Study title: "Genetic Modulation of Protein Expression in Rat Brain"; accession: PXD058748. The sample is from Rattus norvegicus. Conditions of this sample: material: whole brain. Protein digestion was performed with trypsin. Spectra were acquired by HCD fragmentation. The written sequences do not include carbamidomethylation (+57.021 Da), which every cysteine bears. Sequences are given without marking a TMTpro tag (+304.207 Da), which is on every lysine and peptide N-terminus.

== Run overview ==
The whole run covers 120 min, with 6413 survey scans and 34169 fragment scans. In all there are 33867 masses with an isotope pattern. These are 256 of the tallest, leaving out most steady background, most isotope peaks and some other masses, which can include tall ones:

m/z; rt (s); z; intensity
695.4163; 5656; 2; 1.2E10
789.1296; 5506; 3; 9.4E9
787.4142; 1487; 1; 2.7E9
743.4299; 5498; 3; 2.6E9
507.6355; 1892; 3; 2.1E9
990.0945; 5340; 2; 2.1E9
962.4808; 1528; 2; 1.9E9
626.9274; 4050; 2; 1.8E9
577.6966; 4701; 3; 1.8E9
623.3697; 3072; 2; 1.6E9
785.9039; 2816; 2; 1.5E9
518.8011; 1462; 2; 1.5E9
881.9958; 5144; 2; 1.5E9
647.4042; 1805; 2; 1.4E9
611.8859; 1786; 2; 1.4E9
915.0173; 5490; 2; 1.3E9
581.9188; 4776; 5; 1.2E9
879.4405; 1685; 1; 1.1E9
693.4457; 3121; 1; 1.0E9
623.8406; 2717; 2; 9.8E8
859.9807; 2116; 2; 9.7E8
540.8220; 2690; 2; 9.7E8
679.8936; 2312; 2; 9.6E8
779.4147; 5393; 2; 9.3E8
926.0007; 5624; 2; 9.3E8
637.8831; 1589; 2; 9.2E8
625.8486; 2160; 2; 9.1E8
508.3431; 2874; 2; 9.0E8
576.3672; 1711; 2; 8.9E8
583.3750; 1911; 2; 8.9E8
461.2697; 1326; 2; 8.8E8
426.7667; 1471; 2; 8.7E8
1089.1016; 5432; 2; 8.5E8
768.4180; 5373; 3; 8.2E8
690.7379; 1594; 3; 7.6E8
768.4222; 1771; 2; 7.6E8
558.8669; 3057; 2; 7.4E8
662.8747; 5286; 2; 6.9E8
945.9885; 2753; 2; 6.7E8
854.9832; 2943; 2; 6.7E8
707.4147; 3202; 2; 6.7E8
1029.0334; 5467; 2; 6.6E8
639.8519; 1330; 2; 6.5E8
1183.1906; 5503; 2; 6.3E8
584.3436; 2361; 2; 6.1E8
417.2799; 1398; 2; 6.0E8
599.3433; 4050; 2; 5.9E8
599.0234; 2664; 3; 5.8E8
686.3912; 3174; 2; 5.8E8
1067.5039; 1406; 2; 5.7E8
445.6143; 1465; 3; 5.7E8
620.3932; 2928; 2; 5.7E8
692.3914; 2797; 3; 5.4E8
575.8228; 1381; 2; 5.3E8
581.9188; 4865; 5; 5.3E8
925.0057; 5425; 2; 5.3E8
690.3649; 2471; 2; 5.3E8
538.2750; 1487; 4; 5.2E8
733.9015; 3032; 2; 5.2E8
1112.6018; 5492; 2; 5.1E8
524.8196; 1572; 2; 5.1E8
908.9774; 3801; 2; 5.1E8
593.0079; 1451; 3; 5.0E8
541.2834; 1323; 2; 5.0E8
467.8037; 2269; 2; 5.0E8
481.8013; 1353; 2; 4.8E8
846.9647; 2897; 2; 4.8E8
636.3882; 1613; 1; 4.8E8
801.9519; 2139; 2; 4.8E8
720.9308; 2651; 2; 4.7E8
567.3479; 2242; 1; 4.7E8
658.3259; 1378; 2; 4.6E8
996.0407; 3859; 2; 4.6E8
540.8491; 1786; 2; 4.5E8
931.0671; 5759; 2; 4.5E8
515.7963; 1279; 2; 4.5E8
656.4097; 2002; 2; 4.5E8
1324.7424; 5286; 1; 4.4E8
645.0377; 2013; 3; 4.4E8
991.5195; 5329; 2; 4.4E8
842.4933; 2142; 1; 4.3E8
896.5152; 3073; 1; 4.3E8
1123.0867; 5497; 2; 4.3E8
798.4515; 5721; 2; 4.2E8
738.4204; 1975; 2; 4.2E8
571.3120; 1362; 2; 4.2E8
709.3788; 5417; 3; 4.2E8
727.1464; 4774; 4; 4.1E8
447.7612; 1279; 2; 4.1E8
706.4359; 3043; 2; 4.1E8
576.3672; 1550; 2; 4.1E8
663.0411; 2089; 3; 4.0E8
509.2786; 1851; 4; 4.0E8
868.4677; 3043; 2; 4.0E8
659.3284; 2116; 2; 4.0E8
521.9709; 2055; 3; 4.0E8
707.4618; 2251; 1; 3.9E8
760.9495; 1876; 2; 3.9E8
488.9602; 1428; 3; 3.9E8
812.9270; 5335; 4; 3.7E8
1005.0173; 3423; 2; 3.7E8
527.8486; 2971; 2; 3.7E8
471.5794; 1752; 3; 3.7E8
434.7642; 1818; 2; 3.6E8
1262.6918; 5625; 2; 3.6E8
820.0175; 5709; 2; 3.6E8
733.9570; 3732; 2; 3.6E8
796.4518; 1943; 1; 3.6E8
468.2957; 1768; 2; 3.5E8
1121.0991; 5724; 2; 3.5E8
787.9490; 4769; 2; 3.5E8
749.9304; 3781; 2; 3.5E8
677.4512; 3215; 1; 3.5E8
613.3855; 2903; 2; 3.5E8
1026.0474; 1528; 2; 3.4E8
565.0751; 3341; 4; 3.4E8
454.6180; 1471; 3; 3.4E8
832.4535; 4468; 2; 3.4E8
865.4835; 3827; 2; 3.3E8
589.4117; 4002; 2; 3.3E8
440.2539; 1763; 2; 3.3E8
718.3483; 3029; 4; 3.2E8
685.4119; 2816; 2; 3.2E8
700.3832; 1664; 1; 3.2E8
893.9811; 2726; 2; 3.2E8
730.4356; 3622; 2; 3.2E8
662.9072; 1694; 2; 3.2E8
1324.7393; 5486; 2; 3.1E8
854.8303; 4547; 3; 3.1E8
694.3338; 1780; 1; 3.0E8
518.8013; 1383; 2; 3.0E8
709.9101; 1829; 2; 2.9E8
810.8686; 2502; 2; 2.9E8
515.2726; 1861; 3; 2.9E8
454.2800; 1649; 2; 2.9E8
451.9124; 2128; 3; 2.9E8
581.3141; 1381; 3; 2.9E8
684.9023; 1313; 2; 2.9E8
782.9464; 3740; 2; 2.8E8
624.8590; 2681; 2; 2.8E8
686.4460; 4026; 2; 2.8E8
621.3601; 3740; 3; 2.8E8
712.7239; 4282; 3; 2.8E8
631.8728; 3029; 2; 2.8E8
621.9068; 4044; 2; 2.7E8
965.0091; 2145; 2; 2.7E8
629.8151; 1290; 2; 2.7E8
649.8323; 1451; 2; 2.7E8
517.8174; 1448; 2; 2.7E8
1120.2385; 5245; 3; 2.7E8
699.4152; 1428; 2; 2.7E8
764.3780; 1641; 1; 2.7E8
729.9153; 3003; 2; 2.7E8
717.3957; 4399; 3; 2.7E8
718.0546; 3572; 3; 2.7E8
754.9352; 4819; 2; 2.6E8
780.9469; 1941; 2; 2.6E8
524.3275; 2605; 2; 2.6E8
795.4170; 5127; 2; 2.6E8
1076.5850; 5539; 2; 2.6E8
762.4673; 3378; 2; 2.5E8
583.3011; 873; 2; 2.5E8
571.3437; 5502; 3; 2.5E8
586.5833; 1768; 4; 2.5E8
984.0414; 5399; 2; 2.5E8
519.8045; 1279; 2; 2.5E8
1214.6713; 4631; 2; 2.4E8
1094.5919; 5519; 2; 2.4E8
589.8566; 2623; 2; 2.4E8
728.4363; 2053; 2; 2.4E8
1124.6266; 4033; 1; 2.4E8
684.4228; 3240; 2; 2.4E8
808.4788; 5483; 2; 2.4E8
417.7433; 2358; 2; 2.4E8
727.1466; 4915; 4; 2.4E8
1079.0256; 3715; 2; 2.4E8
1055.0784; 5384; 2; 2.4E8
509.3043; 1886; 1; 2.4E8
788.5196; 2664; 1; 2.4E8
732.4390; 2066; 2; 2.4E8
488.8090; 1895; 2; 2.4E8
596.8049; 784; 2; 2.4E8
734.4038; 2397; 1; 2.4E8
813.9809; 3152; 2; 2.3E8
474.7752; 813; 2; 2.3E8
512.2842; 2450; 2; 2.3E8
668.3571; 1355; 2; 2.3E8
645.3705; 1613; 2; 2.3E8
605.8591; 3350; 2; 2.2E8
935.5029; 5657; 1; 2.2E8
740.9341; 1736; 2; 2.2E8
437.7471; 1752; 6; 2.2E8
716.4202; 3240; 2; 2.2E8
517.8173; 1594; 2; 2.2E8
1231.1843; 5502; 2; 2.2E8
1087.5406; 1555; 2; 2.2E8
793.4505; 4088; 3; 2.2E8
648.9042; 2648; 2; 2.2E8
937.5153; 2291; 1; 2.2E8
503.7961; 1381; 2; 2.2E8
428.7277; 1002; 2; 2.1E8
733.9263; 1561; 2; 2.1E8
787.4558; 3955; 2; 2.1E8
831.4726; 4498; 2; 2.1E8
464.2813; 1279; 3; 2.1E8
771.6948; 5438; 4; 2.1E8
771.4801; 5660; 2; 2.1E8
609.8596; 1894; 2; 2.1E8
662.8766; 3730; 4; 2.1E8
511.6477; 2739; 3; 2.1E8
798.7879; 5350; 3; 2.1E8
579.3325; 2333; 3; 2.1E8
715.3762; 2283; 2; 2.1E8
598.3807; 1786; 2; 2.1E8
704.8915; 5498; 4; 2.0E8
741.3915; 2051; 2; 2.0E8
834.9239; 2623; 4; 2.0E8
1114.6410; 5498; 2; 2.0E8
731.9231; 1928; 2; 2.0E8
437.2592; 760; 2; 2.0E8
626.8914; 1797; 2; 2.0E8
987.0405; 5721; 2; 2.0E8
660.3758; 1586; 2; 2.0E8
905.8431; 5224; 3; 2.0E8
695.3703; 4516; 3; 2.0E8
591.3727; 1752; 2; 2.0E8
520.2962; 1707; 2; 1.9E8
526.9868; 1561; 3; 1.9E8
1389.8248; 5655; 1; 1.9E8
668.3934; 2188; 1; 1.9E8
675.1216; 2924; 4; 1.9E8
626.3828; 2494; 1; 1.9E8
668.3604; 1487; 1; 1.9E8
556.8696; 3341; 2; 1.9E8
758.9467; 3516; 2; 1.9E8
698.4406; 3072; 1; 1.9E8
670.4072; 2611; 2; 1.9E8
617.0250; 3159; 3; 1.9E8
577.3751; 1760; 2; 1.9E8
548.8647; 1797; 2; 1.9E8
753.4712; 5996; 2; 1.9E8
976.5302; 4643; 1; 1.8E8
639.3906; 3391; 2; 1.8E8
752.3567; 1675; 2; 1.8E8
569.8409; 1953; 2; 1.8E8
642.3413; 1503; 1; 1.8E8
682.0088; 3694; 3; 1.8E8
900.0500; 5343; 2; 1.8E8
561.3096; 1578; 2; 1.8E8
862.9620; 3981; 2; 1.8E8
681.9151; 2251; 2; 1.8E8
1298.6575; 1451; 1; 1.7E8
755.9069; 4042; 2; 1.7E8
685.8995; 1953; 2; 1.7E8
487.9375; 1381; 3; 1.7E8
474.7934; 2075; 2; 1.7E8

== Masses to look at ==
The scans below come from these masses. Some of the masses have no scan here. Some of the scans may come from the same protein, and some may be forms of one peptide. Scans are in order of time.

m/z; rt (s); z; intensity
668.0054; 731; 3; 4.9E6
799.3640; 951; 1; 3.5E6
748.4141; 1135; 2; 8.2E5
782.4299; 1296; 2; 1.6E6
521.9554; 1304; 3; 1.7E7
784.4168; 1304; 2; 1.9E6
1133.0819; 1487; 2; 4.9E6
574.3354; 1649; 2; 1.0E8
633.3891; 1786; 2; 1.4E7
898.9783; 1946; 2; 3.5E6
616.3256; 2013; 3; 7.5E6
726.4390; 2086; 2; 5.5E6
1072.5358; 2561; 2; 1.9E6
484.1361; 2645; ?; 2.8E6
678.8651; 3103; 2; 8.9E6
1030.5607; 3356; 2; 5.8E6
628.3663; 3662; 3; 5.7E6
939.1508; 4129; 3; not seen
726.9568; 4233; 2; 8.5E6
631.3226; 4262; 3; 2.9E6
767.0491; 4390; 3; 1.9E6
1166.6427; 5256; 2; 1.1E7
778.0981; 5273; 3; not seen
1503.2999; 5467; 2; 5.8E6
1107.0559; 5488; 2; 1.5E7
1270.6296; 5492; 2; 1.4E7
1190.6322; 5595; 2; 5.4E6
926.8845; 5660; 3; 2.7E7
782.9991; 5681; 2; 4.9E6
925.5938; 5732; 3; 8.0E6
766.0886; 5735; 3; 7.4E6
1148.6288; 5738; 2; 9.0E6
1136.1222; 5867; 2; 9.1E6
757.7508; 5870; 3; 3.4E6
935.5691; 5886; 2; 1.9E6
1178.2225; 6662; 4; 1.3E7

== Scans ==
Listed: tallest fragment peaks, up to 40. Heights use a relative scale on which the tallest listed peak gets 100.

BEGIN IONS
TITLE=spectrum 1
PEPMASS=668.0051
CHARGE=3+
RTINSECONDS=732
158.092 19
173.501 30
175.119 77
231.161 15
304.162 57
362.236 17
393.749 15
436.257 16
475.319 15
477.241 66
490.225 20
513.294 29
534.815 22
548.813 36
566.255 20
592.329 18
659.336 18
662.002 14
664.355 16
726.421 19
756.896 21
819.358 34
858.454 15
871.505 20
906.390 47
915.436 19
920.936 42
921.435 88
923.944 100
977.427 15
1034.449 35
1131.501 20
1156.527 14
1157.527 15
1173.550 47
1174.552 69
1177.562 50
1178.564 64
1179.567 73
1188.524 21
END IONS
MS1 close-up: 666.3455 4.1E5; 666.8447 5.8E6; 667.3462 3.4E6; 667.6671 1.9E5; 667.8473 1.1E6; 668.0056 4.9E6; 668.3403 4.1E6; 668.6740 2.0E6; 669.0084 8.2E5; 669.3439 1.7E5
Possible peptides: {"RGPGAAGPGASGSGQGEER": "secure"}
From: Alpha-2A adrenergic receptor (Adra2a, P22909)
Explained peaks:
175.119  y(1)
304.162  y(2)
906.390  y(9)
548.813  b(10)^2+
1034.449  y(11)
819.358  y(8)
513.294  b(9)^2+
756.896  b(15)^2+
1188.524  y(13)
1131.501  y(12)
871.505  b(7)
566.255  y(12)^2+
490.225  y(4)
158.092  y(1)-NH3
726.421  b(5)-NH3
592.329  b(11)^2+
664.355  b(13)^2+
436.257  b(7)^2+
977.427  y(10)
231.161  b(1)^2+
662.002  precursor-H2O^3+

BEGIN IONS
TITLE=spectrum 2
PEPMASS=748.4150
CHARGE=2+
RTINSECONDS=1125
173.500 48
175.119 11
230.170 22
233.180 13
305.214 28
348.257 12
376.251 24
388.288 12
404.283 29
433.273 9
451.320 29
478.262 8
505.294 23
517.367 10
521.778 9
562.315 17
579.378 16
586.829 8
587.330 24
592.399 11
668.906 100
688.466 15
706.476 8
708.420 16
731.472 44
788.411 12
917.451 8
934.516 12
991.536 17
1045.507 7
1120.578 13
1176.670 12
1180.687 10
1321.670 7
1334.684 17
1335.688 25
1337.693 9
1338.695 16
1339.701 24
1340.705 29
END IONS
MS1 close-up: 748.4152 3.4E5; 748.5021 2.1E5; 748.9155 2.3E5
Possible peptides: {"AEGPEEQK": "secure"}
From: F-actin monooxygenase (Mical3, A0A8I6A4K7)
Explained peaks:
451.320  y(1)
305.214  whole tag
376.251  b(1)
505.294  b(2)
991.536  y(6)
562.315  b(3)
708.420  y(3)
579.378  y(2)
1120.578  y(7)
934.516  y(5)
348.257  a(1)
788.411  b(5)
917.451  b(6)
1045.507  b(7)

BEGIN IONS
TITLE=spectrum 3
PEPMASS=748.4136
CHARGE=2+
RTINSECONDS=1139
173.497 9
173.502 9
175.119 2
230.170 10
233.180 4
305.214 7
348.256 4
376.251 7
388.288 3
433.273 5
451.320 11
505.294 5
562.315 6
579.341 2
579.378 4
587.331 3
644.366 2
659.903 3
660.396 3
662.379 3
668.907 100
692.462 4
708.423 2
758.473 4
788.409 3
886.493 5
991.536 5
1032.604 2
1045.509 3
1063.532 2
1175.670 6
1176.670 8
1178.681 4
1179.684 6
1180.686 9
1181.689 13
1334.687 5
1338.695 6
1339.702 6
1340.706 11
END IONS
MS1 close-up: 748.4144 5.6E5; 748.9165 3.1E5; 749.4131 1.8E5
The same precursor as scan 2 and at about the same time. The peaks in common include scan 2's b(2), b(3), b(5), b(7), y(1), y(2), y(3) and y(6).
Possible peptides: {"AEGPEEQK": "secure"}
From: F-actin monooxygenase (Mical3, A0A8I6A4K7)
Explained peaks:
451.320  y(1)
305.214  whole tag
376.251  b(1)
562.315  b(3)
991.536  y(6)
505.294  b(2)
579.378  y(2)
348.256  a(1)
788.409  b(5)
1045.509  b(7)
708.423  y(3)

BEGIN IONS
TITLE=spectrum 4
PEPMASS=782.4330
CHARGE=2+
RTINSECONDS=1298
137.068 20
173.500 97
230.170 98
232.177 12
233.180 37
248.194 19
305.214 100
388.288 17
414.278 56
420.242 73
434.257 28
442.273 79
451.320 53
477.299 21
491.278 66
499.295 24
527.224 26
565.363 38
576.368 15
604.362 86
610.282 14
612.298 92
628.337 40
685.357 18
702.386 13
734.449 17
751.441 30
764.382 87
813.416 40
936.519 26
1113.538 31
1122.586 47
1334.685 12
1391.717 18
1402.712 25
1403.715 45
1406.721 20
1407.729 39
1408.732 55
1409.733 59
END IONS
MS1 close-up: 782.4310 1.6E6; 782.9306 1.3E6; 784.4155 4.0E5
Possible peptides: {"HGEGQWNK": "secure"}
From: Phosphoglycerate mutase (Bpgm, Q7TP58)
Explained peaks:
305.214  whole tag
442.273  b(1)
414.278  a(1)
451.320  y(1)
1122.586  y(7)
628.337  b(3)
813.416  b(5)
565.363  y(2)
1113.538  b(7)
751.441  y(3)
936.519  y(5)
499.295  b(2)
685.357  b(4)

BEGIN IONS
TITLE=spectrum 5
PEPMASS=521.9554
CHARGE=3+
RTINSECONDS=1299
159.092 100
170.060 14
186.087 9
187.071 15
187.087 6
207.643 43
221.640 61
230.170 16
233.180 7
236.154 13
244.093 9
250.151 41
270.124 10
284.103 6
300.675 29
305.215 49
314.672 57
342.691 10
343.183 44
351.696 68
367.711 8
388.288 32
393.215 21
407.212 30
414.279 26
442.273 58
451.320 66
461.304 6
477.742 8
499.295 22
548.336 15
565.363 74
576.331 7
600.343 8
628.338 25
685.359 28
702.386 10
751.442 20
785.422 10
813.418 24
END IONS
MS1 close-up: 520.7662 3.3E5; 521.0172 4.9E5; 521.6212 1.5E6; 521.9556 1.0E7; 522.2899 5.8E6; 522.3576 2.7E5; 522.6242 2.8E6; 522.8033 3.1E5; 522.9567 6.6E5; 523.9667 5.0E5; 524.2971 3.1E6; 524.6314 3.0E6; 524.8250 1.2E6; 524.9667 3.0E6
The same neutral mass as scan 4, at another charge and at about the same time. Shared peaks include scan 4's b(1), b(2), b(3), b(4), b(5), y(1), y(2) and y(3).
Possible peptides: {"HGEGQWNK": "secure"}
From: Phosphoglycerate mutase (Bpgm, Q7TP58)
Explained peaks:
159.092  imm W
565.363  y(2)
451.320  y(1)
221.640  b(1)^2+
442.273  b(1)
314.672  b(3)^2+
305.215  whole tag
343.183  b(4)^2+
250.151  b(2)^2+
407.212  b(5)^2+
685.359  b(4)
414.279  a(1)
628.338  b(3)
813.418  b(5)
499.295  b(2)
751.442  y(3)
187.071  int(GE)
548.336  y(2)-NH3
785.422  a(5)
244.093  int(GEG)
186.087  int(GQ)
600.343  a(3)
367.711  y(3)-NH3^2+

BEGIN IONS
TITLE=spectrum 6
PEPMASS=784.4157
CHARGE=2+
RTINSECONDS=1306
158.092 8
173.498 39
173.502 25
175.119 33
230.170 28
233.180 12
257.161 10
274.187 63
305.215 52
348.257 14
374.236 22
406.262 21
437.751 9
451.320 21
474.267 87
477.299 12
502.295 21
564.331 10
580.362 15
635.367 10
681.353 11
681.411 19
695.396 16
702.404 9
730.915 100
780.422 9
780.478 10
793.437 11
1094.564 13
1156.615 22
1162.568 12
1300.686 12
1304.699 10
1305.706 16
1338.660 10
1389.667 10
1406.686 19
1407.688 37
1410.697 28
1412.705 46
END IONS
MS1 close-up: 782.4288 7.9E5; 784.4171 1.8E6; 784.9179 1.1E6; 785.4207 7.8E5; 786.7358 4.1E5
Possible peptides: {"TASAGTVSDAEVR": "secure"}
From: Ras association (RalGDS/AF-6) and pleckstrin homology domains 1 (Raph1, A0A8I6A272)
Explained peaks:
474.267  y(4)
274.187  y(2)
305.215  whole tag
175.119  y(1)
406.262  b(1)
1094.564  b(9)
477.299  b(2)
1162.568  y(12)
793.437  b(6)
564.331  b(3)
257.161  y(2)-NH3
635.367  b(4)
158.092  y(1)-NH3

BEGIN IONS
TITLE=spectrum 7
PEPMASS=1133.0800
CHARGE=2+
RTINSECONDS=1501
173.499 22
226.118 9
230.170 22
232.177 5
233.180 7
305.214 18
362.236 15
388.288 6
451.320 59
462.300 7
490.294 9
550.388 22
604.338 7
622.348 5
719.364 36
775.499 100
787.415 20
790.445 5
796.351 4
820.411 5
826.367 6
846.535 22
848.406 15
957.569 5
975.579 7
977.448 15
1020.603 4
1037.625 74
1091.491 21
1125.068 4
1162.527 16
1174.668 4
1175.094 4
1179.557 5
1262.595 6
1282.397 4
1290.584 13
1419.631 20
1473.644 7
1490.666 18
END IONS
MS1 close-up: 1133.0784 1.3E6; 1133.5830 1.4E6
Possible peptides: {"GQNDEENAQEAPQVK": "secure"}
From: Mono-ADP ribosylhydrolase 2 (Macrod2, A0A8I5ZYG2)
Explained peaks:
775.499  y(4)
451.320  y(1)
719.364  b(4)
550.388  y(2)
846.535  y(5)
1091.491  b(7)
1419.631  b(10)
1490.666  b(11)
305.214  whole tag
1162.527  b(8)
977.448  b(6)
362.236  b(1)
848.406  b(5)
1290.584  b(9)
226.118  int(PQ)
490.294  b(2)
1473.644  b(11)-NH3
975.579  y(6)
604.338  b(3)
462.300  a(2)
1262.595  a(9)
957.569  y(6)-H2O
820.411  a(5)
1174.668  y(8)

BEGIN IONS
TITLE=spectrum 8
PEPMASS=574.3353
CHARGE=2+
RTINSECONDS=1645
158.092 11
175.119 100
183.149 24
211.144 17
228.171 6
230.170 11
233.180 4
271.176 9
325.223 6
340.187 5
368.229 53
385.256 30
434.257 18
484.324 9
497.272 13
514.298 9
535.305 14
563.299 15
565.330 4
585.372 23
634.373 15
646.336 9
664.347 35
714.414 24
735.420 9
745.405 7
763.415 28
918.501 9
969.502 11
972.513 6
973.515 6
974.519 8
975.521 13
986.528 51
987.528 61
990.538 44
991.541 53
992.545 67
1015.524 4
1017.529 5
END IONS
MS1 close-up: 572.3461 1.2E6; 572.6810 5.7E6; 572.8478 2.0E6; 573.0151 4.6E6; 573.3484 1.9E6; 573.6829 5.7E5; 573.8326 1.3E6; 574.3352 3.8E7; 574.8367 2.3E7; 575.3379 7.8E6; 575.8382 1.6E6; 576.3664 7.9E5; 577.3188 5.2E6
Possible peptides: {"EETVPLR": "secure"}
From: Proteasome subunit beta type-1 (Psmb1, P18421)
Explained peaks:
175.119  y(1)
368.229  y(3)-NH3
664.347  b(3)
385.256  y(3)
763.415  b(4)
183.149  int(PL-CO)
714.414  y(6)
585.372  y(5)
434.257  b(1)
211.144  int(PL)
563.299  b(2)
535.305  a(2)
158.092  y(1)-NH3
646.336  b(3)-H2O
735.420  a(4)
271.176  y(2)-NH3
484.324  y(4)
745.405  b(4)-H2O
565.330  precursor-H2O^2+

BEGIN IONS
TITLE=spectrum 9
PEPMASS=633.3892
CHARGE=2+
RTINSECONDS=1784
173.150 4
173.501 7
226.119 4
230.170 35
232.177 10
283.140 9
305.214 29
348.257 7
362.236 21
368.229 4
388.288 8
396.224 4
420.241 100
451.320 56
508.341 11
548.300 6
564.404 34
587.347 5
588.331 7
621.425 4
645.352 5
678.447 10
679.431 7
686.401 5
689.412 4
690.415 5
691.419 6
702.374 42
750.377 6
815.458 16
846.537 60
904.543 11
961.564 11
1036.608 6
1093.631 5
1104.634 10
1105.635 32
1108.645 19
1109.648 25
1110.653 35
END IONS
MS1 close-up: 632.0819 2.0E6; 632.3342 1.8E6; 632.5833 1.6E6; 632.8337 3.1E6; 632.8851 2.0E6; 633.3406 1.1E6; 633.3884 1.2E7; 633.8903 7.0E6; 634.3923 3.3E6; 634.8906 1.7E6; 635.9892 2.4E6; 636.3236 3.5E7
Possible peptides: {"GEPGLGK": "uncertain", "DPGAIGK": "outside chance"}
Explained peaks, assuming the first:
451.320  y(1)
305.214  whole tag
362.236  b(1)
815.458  b(6)
508.341  y(2)
904.543  y(6)
678.447  y(4)
588.331  b(3)
645.352  b(4)
621.425  y(3)

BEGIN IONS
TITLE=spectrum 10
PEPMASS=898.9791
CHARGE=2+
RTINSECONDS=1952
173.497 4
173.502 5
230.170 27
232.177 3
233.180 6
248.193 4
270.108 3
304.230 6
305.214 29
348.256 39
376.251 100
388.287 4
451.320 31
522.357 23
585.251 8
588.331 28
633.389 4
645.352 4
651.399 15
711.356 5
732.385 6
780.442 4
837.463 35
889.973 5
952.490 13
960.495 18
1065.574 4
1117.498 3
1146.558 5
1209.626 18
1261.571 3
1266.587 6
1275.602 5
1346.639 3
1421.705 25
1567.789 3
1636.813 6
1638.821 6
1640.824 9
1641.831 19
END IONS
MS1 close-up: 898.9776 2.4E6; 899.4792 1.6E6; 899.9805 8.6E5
Possible peptides: {"APDGSLDGEEAK": "secure"}
From: Chloride intracellular channel protein 6 (Clic6, Q811Q2)
Explained peaks:
376.251  b(1)
348.256  a(1)
837.463  y(5)
451.320  y(1)
305.214  whole tag
588.331  b(3)
1421.705  y(11)
522.357  y(2)
1209.626  y(9)
960.495  b(7)
651.399  y(3)
952.490  y(6)
585.251  int(PDGSLD)
732.385  b(5)
1275.602  b(10)
1146.558  b(9)
711.356  y(11)^2+
889.973  precursor-H2O^2+
645.352  b(4)
1065.574  y(7)
633.389  y(3)-H2O
780.442  y(4)
270.108  int(PDG)
1346.639  b(11)

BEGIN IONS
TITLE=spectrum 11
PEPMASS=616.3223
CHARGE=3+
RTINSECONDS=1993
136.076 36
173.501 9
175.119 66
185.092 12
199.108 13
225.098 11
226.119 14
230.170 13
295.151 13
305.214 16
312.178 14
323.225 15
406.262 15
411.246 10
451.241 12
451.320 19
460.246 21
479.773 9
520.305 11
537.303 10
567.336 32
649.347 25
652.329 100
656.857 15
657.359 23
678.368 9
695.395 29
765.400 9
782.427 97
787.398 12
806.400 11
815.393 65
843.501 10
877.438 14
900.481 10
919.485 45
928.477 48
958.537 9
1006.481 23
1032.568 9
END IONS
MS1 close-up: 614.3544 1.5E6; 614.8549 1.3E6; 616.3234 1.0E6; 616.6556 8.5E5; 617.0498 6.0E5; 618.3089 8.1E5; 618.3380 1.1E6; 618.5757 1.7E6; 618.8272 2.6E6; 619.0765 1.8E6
Possible peptides: {"TMDYLHSQGVVHR": "secure"}
From: Ribosomal protein S6 kinase (Rps6ka2, A0A8I6AWJ2)
Explained peaks:
652.329  b(3)
782.427  y(7)
175.119  y(1)
815.393  b(4)
928.477  b(5)
919.485  y(8)
136.076  imm Y
567.336  y(5)
695.395  y(6)
460.246  y(8)^2+
305.214  whole tag
406.262  b(1)
312.178  y(2)
295.151  y(2)-NH3
451.241  y(8)-H2O^2+
787.398  a(4)
225.098  int(HS)
537.303  b(2)
411.246  y(3)
900.481  a(5)
1032.568  y(9)
765.400  y(7)-NH3
678.368  y(6)-NH3

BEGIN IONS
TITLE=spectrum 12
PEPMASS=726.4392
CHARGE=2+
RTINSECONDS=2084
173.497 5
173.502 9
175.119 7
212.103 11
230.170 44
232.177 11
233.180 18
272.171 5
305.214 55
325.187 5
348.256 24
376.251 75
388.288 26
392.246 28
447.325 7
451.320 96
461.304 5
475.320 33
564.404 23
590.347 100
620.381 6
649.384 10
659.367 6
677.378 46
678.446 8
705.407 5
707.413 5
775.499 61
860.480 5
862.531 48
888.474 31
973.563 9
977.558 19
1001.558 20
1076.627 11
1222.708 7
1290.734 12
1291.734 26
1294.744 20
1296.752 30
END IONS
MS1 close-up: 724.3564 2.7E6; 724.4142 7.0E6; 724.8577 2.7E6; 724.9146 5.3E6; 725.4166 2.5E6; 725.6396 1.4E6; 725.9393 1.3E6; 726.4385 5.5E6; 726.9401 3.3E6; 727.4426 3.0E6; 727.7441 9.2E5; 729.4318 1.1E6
Possible peptides: {"AVDSPNIK": "secure"}
From: ATP-dependent RNA helicase DHX30 (Dhx30, Q5BJS0)
Explained peaks:
590.347  b(3)
451.320  y(1)
376.251  b(1)
775.499  y(4)
305.214  whole tag
862.531  y(5)
677.378  b(4)
475.320  b(2)
888.474  b(6)
348.256  a(1)
564.404  y(2)
1001.558  b(7)
977.558  y(6)
1076.627  y(7)
212.103  int(PN)
649.384  a(4)
973.563  a(7)
678.446  y(3)
447.325  a(2)
659.367  b(4)-H2O
860.480  a(6)
325.187  int(PNI)

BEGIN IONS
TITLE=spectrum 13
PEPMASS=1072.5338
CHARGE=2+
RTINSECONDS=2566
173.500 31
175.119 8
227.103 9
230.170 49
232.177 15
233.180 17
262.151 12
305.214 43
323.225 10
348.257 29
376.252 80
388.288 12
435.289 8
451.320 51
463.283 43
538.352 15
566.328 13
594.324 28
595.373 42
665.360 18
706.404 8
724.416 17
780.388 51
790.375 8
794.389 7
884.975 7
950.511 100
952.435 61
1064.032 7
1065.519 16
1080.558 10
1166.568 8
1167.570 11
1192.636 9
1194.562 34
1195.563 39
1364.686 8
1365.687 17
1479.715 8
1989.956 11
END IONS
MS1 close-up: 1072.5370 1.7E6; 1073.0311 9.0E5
Possible peptides: {"ASMADGDLEPEEGSK": "secure"}
From: non-specific serine/threonine protein kinase (Ttbk1, A0A8I5ZQS3)
Explained peaks:
950.511  y(6)
376.252  b(1)
952.435  b(7)
451.320  y(1)
780.388  b(5)
305.214  whole tag
463.283  b(2)
595.373  y(3)
1195.563  b(9) isotope
1194.562  b(9)
348.257  a(1)
594.324  b(3)
665.360  b(4)
724.416  y(4)
1065.519  b(8)
538.352  y(2)
566.328  a(3)
1167.570  a(9) isotope
1192.636  y(8)
227.103  int(EP)
1364.686  y(10)
706.404  y(4)-H2O
435.289  a(2)
1479.715  y(11)
1166.568  a(9)
1064.032  precursor-NH3^2+

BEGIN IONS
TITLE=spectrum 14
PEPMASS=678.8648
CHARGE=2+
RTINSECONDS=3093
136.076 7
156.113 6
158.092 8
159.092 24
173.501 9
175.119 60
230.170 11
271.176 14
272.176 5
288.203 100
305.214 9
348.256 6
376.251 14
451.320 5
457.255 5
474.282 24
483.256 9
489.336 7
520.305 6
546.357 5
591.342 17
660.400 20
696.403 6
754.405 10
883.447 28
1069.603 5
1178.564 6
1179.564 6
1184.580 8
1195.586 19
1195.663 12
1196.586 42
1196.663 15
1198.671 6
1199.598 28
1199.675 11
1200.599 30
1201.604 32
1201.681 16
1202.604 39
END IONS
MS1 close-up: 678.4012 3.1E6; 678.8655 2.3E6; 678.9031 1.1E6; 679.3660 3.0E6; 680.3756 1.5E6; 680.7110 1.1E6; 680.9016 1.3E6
Possible peptides: {"NTAYEWIR": "secure"}
From: Family with sequence similarity 114, member A2 (Fam114a2, A0ABK0LAK6)
Explained peaks:
288.203  y(2)
175.119  y(1)
883.447  b(5)
159.092  imm W
474.282  y(3)
591.342  b(3)
271.176  y(2)-NH3
754.405  b(4)
305.214  whole tag
158.092  y(1)-NH3
136.076  imm Y
520.305  b(2)
457.255  y(3)-NH3

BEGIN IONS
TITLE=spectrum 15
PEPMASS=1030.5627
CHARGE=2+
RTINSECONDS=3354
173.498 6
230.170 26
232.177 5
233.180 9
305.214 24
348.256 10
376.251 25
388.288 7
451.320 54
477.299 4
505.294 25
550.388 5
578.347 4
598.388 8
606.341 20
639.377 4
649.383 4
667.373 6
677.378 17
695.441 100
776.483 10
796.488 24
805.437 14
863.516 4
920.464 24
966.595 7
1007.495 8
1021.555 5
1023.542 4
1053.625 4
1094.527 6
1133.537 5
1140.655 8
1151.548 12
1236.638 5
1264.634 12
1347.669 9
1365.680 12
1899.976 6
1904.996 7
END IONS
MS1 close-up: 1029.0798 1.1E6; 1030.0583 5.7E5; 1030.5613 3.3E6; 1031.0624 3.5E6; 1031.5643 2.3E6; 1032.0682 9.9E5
Possible peptides: {"AETAQDSSGLTPFK": "secure"}
From: WASH complex subunit 2 (Washc2, Q80X08)
Explained peaks:
695.441  y(3)
451.320  y(1)
505.294  b(2)
376.251  b(1)
920.464  b(6)
796.488  y(4)
305.214  whole tag
606.341  b(3)
677.378  b(4)
805.437  b(5)
1264.634  b(10)
1365.680  b(11)
1151.548  b(9)
348.256  a(1)
1347.669  b(11)-H2O
1140.655  y(8)
598.388  y(2)
1007.495  b(7)
966.595  y(6)
1094.527  b(8)
1133.537  b(9)-H2O
1236.638  a(10)
1021.555  precursor-H2O^2+
578.347  a(3)
477.299  a(2)
649.383  a(4)
1053.625  y(7)

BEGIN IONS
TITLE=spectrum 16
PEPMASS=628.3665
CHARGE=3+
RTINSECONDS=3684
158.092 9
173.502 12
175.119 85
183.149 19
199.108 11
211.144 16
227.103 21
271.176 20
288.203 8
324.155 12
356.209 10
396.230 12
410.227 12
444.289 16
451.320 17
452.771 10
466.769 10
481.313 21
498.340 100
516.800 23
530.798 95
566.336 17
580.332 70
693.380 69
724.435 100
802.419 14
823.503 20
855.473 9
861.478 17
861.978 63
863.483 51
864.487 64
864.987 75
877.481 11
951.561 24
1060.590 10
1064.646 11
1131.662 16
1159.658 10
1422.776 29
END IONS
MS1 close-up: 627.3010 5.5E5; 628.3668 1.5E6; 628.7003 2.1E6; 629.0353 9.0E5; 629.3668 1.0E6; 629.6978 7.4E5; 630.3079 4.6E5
Possible peptides: {"RPCTIQVPEPILR": "secure"}
From: ATP-dependent RNA helicase DHX30 (Dhx30, Q5BJS0)
Explained peaks:
498.340  y(4)
724.435  y(6)
530.798  b(6)^2+
175.119  y(1)
580.332  b(7)^2+
693.380  b(9)^2+
1422.776  y(12)
951.561  y(8)
227.103  int(PE)
481.313  y(4)-NH3
823.503  y(7)
271.176  y(2)-NH3
183.149  int(PI-CO)
1131.662  a(7)
211.144  int(PI)
802.419  b(4)-NH3
324.155  int(PEP)
410.227  b(4)^2+
1064.646  y(9)
199.108  int(PE-CO)
466.769  b(5)^2+
1159.658  b(7)
1060.590  b(6)
158.092  y(1)-NH3
288.203  y(2)

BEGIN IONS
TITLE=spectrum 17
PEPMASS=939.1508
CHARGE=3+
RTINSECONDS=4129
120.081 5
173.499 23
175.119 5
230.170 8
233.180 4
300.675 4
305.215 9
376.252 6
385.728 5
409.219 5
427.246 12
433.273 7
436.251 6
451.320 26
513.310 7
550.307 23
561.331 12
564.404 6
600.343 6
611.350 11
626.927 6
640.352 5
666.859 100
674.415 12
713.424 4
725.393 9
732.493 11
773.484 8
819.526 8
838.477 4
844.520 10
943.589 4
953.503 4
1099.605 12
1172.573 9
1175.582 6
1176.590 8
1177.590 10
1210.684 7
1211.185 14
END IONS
Possible peptides: {"AHSLGTLDPTFTSTEDLNCK": "secure"}
From: Signal-induced proliferation-associated 1 like 3 (Sipa1l3, F1LYG2)
Explained peaks:
451.320  y(1)
550.307  b(8)^2+
1099.605  b(8)
427.246  b(6)-H2O^2+
611.350  y(2)
725.393  y(3)
305.215  whole tag
513.310  b(2)
436.251  b(6)^2+
376.252  b(1)
600.343  b(3)
640.352  b(10)-H2O^2+
385.728  b(5)^2+
120.081  imm F
300.675  b(3)^2+
953.503  y(5)
838.477  y(4)
713.424  b(4)

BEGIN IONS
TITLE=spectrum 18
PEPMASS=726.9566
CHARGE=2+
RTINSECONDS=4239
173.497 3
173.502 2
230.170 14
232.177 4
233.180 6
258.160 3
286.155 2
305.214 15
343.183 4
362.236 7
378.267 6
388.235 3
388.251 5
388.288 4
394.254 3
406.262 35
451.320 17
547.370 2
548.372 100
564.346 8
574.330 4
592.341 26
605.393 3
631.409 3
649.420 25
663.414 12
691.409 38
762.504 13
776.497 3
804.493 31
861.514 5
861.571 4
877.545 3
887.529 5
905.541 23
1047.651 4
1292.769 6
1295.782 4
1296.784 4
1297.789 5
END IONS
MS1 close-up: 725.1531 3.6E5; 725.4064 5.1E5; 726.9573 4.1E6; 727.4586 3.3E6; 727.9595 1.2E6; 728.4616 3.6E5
Possible peptides: {"TWVLTPK": "secure"}
From: Gamma-aminobutyric acid receptor subunit gamma-2 (Gabrg2, P18508)
Explained peaks:
548.372  y(2)
691.409  b(3)
406.262  b(1)
804.493  b(4)
592.341  b(2)
649.420  y(3)
905.541  b(5)
451.320  y(1)
305.214  whole tag
762.504  y(4)
663.414  a(3)
564.346  a(2)
378.267  a(1)
887.529  b(5)-H2O
861.571  y(5)
574.330  b(2)-H2O
1047.651  y(6)
776.497  a(4)
631.409  y(3)-H2O
877.545  a(5)
258.160  int(WV-CO)
286.155  int(WV)

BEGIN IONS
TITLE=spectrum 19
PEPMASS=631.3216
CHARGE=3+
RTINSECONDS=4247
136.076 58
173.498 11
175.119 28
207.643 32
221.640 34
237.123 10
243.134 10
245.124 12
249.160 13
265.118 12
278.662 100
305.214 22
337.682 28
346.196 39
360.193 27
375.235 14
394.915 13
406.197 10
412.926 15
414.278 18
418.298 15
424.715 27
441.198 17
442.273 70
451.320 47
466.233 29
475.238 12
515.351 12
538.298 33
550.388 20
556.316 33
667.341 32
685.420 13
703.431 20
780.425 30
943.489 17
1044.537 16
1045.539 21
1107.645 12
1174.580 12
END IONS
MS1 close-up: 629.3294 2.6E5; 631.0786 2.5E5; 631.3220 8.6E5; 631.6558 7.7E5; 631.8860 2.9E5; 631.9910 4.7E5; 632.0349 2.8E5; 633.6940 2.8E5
Possible peptides: {"HNYETYLEYISR": "secure"}
From: Membrane-associated guanylate kinase, WW and PDZ domain-containing protein 2 (Magi2, O88382)
Explained peaks:
278.662  b(2)^2+
442.273  b(1)
136.076  imm Y
221.640  b(1)^2+
556.316  b(2)
538.298  y(4)
667.341  y(5)
780.425  y(6)
466.233  b(5)-H2O^2+
175.119  y(1)
424.715  b(4)^2+
360.193  b(3)^2+
305.214  whole tag
1045.539  y(8) isotope
414.278  a(1)
943.489  y(7)
1044.537  y(8)
375.235  y(3)
245.124  y(2)-NH3
475.238  b(5)^2+
265.118  int(TY)
243.134  int(LE)
406.197  int(YLE)
237.123  int(TY-CO)

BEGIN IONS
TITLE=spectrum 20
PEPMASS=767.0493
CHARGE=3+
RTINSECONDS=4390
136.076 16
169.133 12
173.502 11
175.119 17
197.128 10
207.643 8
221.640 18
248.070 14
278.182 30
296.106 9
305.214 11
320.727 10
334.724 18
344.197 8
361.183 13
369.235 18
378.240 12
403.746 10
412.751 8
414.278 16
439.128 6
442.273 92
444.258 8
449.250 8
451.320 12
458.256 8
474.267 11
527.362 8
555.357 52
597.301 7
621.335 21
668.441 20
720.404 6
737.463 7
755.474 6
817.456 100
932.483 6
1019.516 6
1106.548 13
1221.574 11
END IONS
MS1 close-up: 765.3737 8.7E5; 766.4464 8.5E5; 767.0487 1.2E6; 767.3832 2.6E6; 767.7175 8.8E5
Possible peptides: {"HLLSCYDSSDPVFLGER": "secure"}
From: Beta 3-glucosyltransferase (B3glct, A0ABK0LW29)
Explained peaks:
817.456  y(7)
442.273  b(1)
555.357  b(2)
278.182  b(2)^2+
621.335  y(5)
668.441  b(3)
334.724  b(3)^2+
369.235  b(4)-H2O^2+
221.640  b(1)^2+
175.119  y(1)
414.278  a(1)
136.076  imm Y
248.070  int(SC)
361.183  y(3)
1106.548  y(10)
378.240  b(4)^2+
169.133  int(PV-CO)
474.267  y(4)
305.214  whole tag
1221.574  y(11)
197.128  int(PV)
449.250  b(5)-H2O^2+
527.362  a(2)
344.197  int(PVF)
458.256  b(5)^2+
597.301  b(7)^2+
737.463  b(4)-H2O
932.483  y(8)
720.404  y(6)
1019.516  y(9)
439.128  int(CYD)
755.474  b(4)

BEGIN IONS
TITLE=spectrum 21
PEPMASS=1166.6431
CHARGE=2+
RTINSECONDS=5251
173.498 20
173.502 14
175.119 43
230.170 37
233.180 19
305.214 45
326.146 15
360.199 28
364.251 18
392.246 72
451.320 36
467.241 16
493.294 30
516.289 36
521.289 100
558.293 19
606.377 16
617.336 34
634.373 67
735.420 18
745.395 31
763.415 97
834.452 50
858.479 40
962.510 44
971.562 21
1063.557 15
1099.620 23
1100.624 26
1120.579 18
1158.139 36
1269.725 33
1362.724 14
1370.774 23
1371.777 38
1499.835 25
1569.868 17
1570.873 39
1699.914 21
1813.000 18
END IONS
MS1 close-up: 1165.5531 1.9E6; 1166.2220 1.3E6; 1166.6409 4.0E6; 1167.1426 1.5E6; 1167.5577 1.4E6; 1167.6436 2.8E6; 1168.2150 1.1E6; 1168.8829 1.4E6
Possible peptides: {"SELEAQTGLQILQTGVGQR": "secure"}
From: Receptor-type tyrosine-protein phosphatase-like N (Ptprn, Q63259)
Explained peaks:
521.289  b(2)
763.415  b(4)
392.246  b(1)
634.373  b(3)
834.452  b(5)
305.214  whole tag
962.510  b(6)
175.119  y(1)
858.479  y(8)
1570.873  b(12)-NH3
1371.777  y(13) isotope
1158.139  precursor-NH3^2+
516.289  y(5)
617.336  y(6)
1269.725  y(12)
745.395  y(7)
493.294  a(2)
360.199  y(3)
1100.624  y(10) isotope
1099.620  y(10)
1370.774  y(13)
971.562  y(9)
364.251  a(1)
735.420  a(4)
1120.579  b(8)
1569.868  y(15)
606.377  a(3)
1063.557  b(7)

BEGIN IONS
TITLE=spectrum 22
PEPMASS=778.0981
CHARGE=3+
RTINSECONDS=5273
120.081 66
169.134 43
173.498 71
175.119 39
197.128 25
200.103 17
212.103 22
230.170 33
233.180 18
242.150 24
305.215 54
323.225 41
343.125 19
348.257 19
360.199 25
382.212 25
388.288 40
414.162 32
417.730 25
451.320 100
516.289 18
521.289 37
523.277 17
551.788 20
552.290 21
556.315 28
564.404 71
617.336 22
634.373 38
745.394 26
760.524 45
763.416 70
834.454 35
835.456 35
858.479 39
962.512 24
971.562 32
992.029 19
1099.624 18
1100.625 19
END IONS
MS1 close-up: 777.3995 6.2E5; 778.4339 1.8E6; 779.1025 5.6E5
The same neutral mass as scan 21, at another charge and at about the same time. Shared peaks include that scan's y(1), y(3), y(5), y(6), y(7), y(8), y(9) and y(10).
Possible peptides: {"SELEAQTGLQILQTGVGQR": "secure"}
From: Receptor-type tyrosine-protein phosphatase-like N (Ptprn, Q63259)
Explained peaks:
763.416  b(4)
305.215  whole tag
858.479  y(8)
175.119  y(1)
634.373  b(3)
521.289  b(2)
835.456  b(5) isotope
834.454  b(5)
971.562  y(9)
745.394  y(7)
360.199  y(3)
962.512  b(6)
617.336  y(6)
1100.625  y(10) isotope
1099.624  y(10)
516.289  y(5)

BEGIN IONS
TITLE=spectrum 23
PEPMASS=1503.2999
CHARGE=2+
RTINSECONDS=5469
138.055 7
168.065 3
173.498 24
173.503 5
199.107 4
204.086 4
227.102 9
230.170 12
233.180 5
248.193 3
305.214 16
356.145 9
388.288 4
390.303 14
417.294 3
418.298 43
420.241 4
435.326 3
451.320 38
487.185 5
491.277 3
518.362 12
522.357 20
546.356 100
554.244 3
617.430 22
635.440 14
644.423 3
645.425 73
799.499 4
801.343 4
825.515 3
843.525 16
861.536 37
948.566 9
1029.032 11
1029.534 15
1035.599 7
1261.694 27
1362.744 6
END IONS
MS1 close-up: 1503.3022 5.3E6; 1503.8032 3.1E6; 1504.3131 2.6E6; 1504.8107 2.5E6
Possible peptides: {"LQVPTPEEMSNLTPESSPELAK": "secure"}
From: BR serine/threonine kinase 2 (Brsk2, A0A8I6ABA6)
Explained peaks:
546.356  b(2)
645.425  b(3)
418.298  b(1)
451.320  y(1)
861.536  y(5)
1261.694  y(9)
617.430  a(3)
522.357  y(2)
305.214  whole tag
843.525  b(5)
390.303  a(1)
635.440  y(3)
518.362  a(2)
948.566  y(6)
356.145  int(PEE)
227.102  int(PE)
1035.599  y(7)
1362.744  y(10)
487.185  int(PEEM)
199.107  int(PT)
554.244  int(PTPEE)
825.515  b(5)-H2O

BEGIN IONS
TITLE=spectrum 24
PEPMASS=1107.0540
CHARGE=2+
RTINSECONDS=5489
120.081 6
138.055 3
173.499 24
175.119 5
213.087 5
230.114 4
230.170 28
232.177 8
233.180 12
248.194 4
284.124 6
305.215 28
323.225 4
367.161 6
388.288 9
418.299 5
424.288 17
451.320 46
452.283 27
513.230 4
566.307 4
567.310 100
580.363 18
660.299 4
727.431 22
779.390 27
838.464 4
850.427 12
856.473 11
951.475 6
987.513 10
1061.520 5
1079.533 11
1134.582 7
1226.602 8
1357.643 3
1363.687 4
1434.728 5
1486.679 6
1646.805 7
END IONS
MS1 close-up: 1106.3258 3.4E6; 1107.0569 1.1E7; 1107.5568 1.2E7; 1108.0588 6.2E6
Possible peptides: {"FDPDATQFMEFEK": "secure"}
From: Sodium channel protein type 1 subunit alpha (Scn1a, P04774)
Explained peaks:
567.310  b(2)
451.320  y(1)
305.215  whole tag
779.390  b(4)
452.283  b(1)
727.431  y(3)
580.363  y(2)
424.288  a(1)
850.427  b(5)
856.473  y(4)
1079.533  b(7)
987.513  y(5)
1226.602  b(8)
1134.582  y(6)
1646.805  y(11)
1486.679  b(10)
284.124  int(PDA)
951.475  b(6)
120.081  imm F
213.087  int(DP)
1061.520  b(7)-H2O
1434.728  y(9)
513.230  int(PDATQ)
230.114  int(TQ)
1363.687  y(8)
838.464  y(4)-H2O
660.299  int(PDATQF)
1357.643  b(9)

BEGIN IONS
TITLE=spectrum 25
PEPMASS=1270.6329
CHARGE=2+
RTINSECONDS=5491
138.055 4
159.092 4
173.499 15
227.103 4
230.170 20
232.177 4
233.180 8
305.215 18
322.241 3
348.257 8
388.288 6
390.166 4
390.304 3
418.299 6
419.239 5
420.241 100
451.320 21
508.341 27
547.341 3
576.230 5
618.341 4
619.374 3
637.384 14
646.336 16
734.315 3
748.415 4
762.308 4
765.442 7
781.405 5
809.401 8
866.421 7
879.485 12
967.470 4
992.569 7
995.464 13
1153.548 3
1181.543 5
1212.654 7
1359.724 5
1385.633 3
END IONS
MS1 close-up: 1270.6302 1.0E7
Possible peptides: {"DPEYGEWFGYLNQEGK": "secure"}
From: N-acylglucosamine 2-epimerase (Renbp, P51607)
Explained peaks:
420.241  b(1)
508.341  y(2)
451.320  y(1)
305.215  whole tag
646.336  b(3)
637.384  y(3)
995.464  b(6)
879.485  y(5)
809.401  b(4)
992.569  y(6)
866.421  b(5)
765.442  y(4)
1212.654  y(8)
576.230  int(PEYGE)
1181.543  b(7)
1359.724  y(9)
781.405  a(4)
227.103  int(PE)
748.415  y(4)-NH3
967.470  a(6)
762.308  int(PEYGEW)
618.341  a(3)
390.166  int(PEY)
159.092  imm W
619.374  y(3)-H2O
1153.548  a(7)
1385.633  b(9)

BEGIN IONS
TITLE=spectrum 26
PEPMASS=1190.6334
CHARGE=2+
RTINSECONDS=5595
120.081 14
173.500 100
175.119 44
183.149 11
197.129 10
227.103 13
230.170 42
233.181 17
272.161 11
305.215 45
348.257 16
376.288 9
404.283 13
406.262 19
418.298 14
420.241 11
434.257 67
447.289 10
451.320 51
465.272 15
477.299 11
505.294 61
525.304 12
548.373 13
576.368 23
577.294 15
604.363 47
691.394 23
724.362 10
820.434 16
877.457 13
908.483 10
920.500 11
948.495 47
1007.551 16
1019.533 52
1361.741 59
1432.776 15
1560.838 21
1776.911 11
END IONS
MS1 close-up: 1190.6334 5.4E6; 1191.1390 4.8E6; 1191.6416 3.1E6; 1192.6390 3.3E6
Possible peptides: {"EAVSEGAAPGTVVALFSVTDR": "secure"}
From: Protocadherin 10 (Pcdh10, D3ZRX7)
Explained peaks:
434.257  b(1)
505.294  b(2)
1361.741  y(13)
1019.533  b(8)
948.495  b(7)
604.363  b(3)
305.215  whole tag
175.119  y(1)
691.394  b(4)
576.368  a(3)
1560.838  y(16)
406.262  a(1)
820.434  b(5)
1007.551  y(9)
577.294  y(5)
1432.776  y(14)
120.081  imm F
877.457  b(6)
525.304  int(PGTVVA)
1776.911  y(18)
477.299  a(2)
920.500  a(7)
908.483  y(8)
724.362  y(6)

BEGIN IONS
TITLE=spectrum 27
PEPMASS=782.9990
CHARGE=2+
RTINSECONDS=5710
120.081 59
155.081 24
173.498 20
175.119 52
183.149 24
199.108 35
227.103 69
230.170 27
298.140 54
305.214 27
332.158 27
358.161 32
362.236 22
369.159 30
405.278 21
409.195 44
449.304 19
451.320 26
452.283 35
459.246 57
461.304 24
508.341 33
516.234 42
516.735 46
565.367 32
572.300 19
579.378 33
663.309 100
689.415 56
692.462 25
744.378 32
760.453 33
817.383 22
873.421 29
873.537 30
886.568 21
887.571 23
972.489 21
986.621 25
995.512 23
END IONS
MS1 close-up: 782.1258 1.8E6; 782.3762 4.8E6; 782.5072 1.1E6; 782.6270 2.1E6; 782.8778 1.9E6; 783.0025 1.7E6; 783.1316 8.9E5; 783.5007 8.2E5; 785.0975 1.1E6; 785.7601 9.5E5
Possible peptides: {"GVLDALLAGK": "secure"}
From: Microtubule-associated protein 1S (Map1s, P0C5W1)
Explained peaks:
689.415  b(4)
508.341  y(2)
760.453  b(5)
579.378  y(3)
873.537  b(6)
305.214  whole tag
451.320  y(1)
692.462  y(4)
986.621  b(7)
461.304  b(2)
362.236  b(1)

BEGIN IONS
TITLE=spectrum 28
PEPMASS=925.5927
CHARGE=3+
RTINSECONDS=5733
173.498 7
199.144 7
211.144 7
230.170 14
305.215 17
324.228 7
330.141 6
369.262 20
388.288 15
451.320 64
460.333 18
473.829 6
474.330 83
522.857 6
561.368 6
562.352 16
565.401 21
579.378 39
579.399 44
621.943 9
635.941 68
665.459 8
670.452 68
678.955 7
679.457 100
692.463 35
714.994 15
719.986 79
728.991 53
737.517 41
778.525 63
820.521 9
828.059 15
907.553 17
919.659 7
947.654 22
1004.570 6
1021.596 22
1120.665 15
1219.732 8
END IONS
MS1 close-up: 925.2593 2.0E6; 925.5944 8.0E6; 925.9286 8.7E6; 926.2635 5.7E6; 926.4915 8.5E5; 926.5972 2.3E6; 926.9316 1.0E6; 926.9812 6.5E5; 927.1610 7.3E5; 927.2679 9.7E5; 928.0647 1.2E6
Possible peptides: {"KPIPLLSVVVVNSQLQK": "secure"}
From: Acyl-coenzyme A thioesterase THEM4 (Them4, Q566R0)
Explained peaks:
679.457  b(7)^2+
474.330  b(3)^2+
719.986  b(8)-H2O^2+
670.452  b(7)-H2O^2+
635.941  b(6)^2+
451.320  y(1)
778.525  b(9)^2+
728.991  b(8)^2+
579.399  b(5)^2+
737.517  b(1)
579.378  y(2)
692.463  y(3)
1021.596  y(6)
947.654  b(3)
369.262  b(1)^2+
305.215  whole tag
907.553  y(5)
562.352  y(2)-NH3
1120.665  y(7)
828.059  b(10)^2+
820.521  y(4)
1219.732  y(8)
199.144  int(VV)
324.228  int(IPL)
211.144  int(PI)
919.659  a(3)
1004.570  y(6)-NH3
561.368  y(2)-H2O
522.857  b(4)^2+
330.141  int(NSQ)

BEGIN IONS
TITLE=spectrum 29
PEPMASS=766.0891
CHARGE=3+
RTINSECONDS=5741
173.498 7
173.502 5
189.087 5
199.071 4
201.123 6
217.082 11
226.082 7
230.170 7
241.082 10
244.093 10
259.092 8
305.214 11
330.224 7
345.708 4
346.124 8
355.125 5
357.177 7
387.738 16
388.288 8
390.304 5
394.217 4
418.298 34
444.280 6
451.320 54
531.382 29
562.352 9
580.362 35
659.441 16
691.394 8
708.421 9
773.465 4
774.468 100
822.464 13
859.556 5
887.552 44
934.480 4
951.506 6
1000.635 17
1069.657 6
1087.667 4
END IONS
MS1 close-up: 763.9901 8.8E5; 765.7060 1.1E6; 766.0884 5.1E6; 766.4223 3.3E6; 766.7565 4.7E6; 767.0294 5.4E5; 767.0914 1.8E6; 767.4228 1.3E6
Possible peptides: {"LLQDLLSEEENQEK": "secure"}
From: BR serine/threonine kinase 2 (Brsk2, A0A8I6ABA6)
Explained peaks:
774.468  b(4)
451.320  y(1)
887.552  b(5)
580.362  y(2)
418.298  b(1)
531.382  b(2)
1000.635  b(6)
659.441  b(3)
822.464  y(4)
217.082  int(SE)
305.214  whole tag
241.082  int(EE-H2O)
244.093  int(QD)
562.352  y(2)-H2O
708.421  y(3)
691.394  y(3)-NH3
259.092  int(EE)
346.124  int(SEE)
357.177  int(LQD)
1069.657  b(7)-H2O
201.123  int(LS)
951.506  y(5)
189.087  int(SE-CO)
390.304  a(1)
859.556  a(5)
199.071  int(SE-H2O)
934.480  y(5)-NH3
345.708  y(3)-H2O^2+
1087.667  b(7)

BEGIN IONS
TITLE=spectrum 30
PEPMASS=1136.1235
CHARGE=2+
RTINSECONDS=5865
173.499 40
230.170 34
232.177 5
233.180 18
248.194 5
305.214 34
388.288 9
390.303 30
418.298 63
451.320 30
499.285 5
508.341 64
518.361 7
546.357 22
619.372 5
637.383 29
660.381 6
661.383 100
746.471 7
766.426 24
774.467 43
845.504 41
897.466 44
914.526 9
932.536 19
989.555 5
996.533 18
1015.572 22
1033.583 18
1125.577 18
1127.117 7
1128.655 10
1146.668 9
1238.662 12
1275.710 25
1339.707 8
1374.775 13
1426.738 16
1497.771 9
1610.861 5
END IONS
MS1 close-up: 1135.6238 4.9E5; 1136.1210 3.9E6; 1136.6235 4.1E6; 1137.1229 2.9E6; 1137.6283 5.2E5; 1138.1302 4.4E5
Possible peptides: {"LQDLASTIEVMEEGK": "secure"}
From: Myosin-11 (Fragments) (Myh11, Q63862)
Explained peaks:
661.383  b(3)
508.341  y(2)
418.298  b(1)
897.466  y(5)
774.467  b(4)
845.504  b(5)
305.214  whole tag
390.303  a(1)
451.320  y(1)
637.383  y(3)
1275.710  b(9)
766.426  y(4)
546.357  b(2)
1015.572  b(7)-H2O
932.536  b(6)
1125.577  y(7)
996.533  y(6)
1033.583  b(7)
1426.738  y(10)
1374.775  b(10)
1238.662  y(8)
1128.655  b(8)-H2O
1146.668  b(8)
1497.771  y(11)
914.526  b(6)-H2O
1339.707  y(9)
746.471  a(4)
518.361  a(2)
1127.117  precursor-H2O^2+
619.372  y(3)-H2O
1610.861  y(12)

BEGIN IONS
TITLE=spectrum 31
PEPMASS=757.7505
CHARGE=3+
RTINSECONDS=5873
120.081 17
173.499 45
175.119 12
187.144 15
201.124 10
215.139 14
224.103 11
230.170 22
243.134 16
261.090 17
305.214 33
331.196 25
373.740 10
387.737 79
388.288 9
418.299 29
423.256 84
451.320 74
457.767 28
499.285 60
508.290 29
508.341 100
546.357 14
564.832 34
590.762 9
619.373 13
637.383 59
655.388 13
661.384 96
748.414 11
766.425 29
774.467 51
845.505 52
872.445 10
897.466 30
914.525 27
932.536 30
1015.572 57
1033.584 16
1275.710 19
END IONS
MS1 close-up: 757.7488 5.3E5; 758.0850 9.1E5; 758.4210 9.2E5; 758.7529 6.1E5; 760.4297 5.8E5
Same neutral mass as scan 30, in a different charge state and at about the same time. The peaks in common include that scan's b(6), b(7), b(9), y(1), y(2), y(3), y(4) and y(5).
Possible peptides: {"LQDLASTIEVMEEGK": "secure"}
From: Myosin-11 (Fragments) (Myh11, Q63862)
Explained peaks:
508.341  y(2)
661.384  b(3)
451.320  y(1)
637.383  y(3)
1015.572  b(7)-H2O
845.505  b(5)
774.467  b(4)
305.214  whole tag
897.466  y(5)
932.536  b(6)
418.299  b(1)
766.425  y(4)
914.525  b(6)-H2O
1275.710  b(9)
261.090  int(ME)
243.134  int(IE)
1033.584  b(7)
187.144  int(TI-CO)
215.139  int(TI)
546.357  b(2)
619.373  y(3)-H2O
748.414  y(4)-H2O

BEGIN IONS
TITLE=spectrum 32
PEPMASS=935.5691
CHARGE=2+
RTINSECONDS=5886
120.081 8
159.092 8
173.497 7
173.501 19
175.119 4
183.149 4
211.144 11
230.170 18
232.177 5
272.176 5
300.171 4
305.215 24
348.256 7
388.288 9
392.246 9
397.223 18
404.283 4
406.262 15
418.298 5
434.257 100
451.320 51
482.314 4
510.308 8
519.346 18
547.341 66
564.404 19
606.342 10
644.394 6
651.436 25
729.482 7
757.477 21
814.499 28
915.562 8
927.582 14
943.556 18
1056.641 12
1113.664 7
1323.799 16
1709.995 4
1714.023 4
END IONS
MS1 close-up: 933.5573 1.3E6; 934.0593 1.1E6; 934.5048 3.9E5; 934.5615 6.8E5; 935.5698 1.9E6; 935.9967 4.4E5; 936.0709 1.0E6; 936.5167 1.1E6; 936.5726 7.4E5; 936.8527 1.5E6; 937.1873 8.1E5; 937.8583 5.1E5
Possible peptides: {"EIPLWIYSLK": "secure"}
From: Volume-regulated anion channel subunit LRRC8A (Lrrc8a, Q4V8I7)
Explained peaks:
434.257  b(1)
547.341  b(2)
451.320  y(1)
814.499  y(4)
651.436  y(3)
305.215  whole tag
757.477  b(4)
564.404  y(2)
519.346  a(2)
943.556  b(5)
397.223  int(PLW)
1323.799  y(8)
406.262  a(1)
927.582  y(5)
1056.641  b(6)
211.144  int(IP)
510.308  int(IPLW)
915.562  a(5)
159.092  imm W
729.482  a(4)
1113.664  y(6)
644.394  b(3)
272.176  int(LW-CO)
300.171  int(LW)
183.149  int(IP-CO)

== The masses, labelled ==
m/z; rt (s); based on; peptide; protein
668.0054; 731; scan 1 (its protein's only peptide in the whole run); RGPGAAGPGASGSGQGEER; Adra2a (rests on one peptide)
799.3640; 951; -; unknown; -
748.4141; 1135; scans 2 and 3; AEGPEEQK; Mical3
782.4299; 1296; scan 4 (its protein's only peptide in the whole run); HGEGQWNK; Bpgm (rests on one peptide)
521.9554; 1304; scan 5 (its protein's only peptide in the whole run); HGEGQWNK; Bpgm (rests on one peptide)
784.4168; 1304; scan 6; TASAGTVSDAEVR; Raph1
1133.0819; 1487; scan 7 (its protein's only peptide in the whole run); GQNDEENAQEAPQVK; Macrod2 (rests on one peptide)
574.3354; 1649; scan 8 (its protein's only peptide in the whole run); EETVPLR; Psmb1 (rests on one peptide)
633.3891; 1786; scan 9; GEPGLGK (only a guess); -
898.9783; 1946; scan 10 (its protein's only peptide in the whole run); APDGSLDGEEAK; Clic6 (rests on one peptide)
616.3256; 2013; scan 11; TMDYLHSQGVVHR; Rps6ka2
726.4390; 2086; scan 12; AVDSPNIK; Dhx30
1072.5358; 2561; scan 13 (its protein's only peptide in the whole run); ASMADGDLEPEEGSK; Ttbk1 (rests on one peptide)
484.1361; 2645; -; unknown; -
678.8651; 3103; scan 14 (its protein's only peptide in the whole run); NTAYEWIR; Fam114a2 (rests on one peptide)
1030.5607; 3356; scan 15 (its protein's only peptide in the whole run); AETAQDSSGLTPFK; Washc2 (rests on one peptide)
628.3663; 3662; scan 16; RPCTIQVPEPILR; Dhx30
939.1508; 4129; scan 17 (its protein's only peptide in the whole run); AHSLGTLDPTFTSTEDLNCK; Sipa1l3 (rests on one peptide)
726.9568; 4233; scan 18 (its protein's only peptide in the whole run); TWVLTPK; Gabrg2 (rests on one peptide)
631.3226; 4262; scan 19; HNYETYLEYISR; Magi2
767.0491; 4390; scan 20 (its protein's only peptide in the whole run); HLLSCYDSSDPVFLGER; B3glct (rests on one peptide)
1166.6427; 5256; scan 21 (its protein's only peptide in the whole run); SELEAQTGLQILQTGVGQR; Ptprn (rests on one peptide)
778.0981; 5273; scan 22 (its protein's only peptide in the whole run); SELEAQTGLQILQTGVGQR; Ptprn (rests on one peptide)
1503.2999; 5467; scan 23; LQVPTPEEMSNLTPESSPELAK; Brsk2
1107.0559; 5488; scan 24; FDPDATQFMEFEK; Scn1a
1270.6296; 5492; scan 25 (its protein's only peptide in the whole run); DPEYGEWFGYLNQEGK; Renbp (rests on one peptide)
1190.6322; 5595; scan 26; EAVSEGAAPGTVVALFSVTDR; Pcdh10
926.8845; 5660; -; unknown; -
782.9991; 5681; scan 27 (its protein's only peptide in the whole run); GVLDALLAGK; Map1s (rests on one peptide)
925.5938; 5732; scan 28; KPIPLLSVVVVNSQLQK; Them4
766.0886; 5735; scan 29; LLQDLLSEEENQEK; Brsk2
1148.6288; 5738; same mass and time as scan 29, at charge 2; LLQDLLSEEENQEK; Brsk2
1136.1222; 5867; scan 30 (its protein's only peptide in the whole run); LQDLASTIEVMEEGK; Myh11 (rests on one peptide)
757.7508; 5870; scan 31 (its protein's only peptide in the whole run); LQDLASTIEVMEEGK; Myh11 (rests on one peptide)
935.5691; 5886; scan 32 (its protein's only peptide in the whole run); EIPLWIYSLK; Lrrc8a (rests on one peptide)
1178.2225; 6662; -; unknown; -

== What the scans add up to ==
- Scans 12 and 16: 2 peptides of ATP-dependent RNA helicase DHX30 (Dhx30, Q5BJS0). These scans cover residues 344-356 and 839-846 of its 1194 residues.
- Scans 23 and 29: 2 peptides of BR serine/threonine kinase 2 (Brsk2, A0A8I6ABA6). These scans cover residues 319-332 and 620-641 of its 797 residues.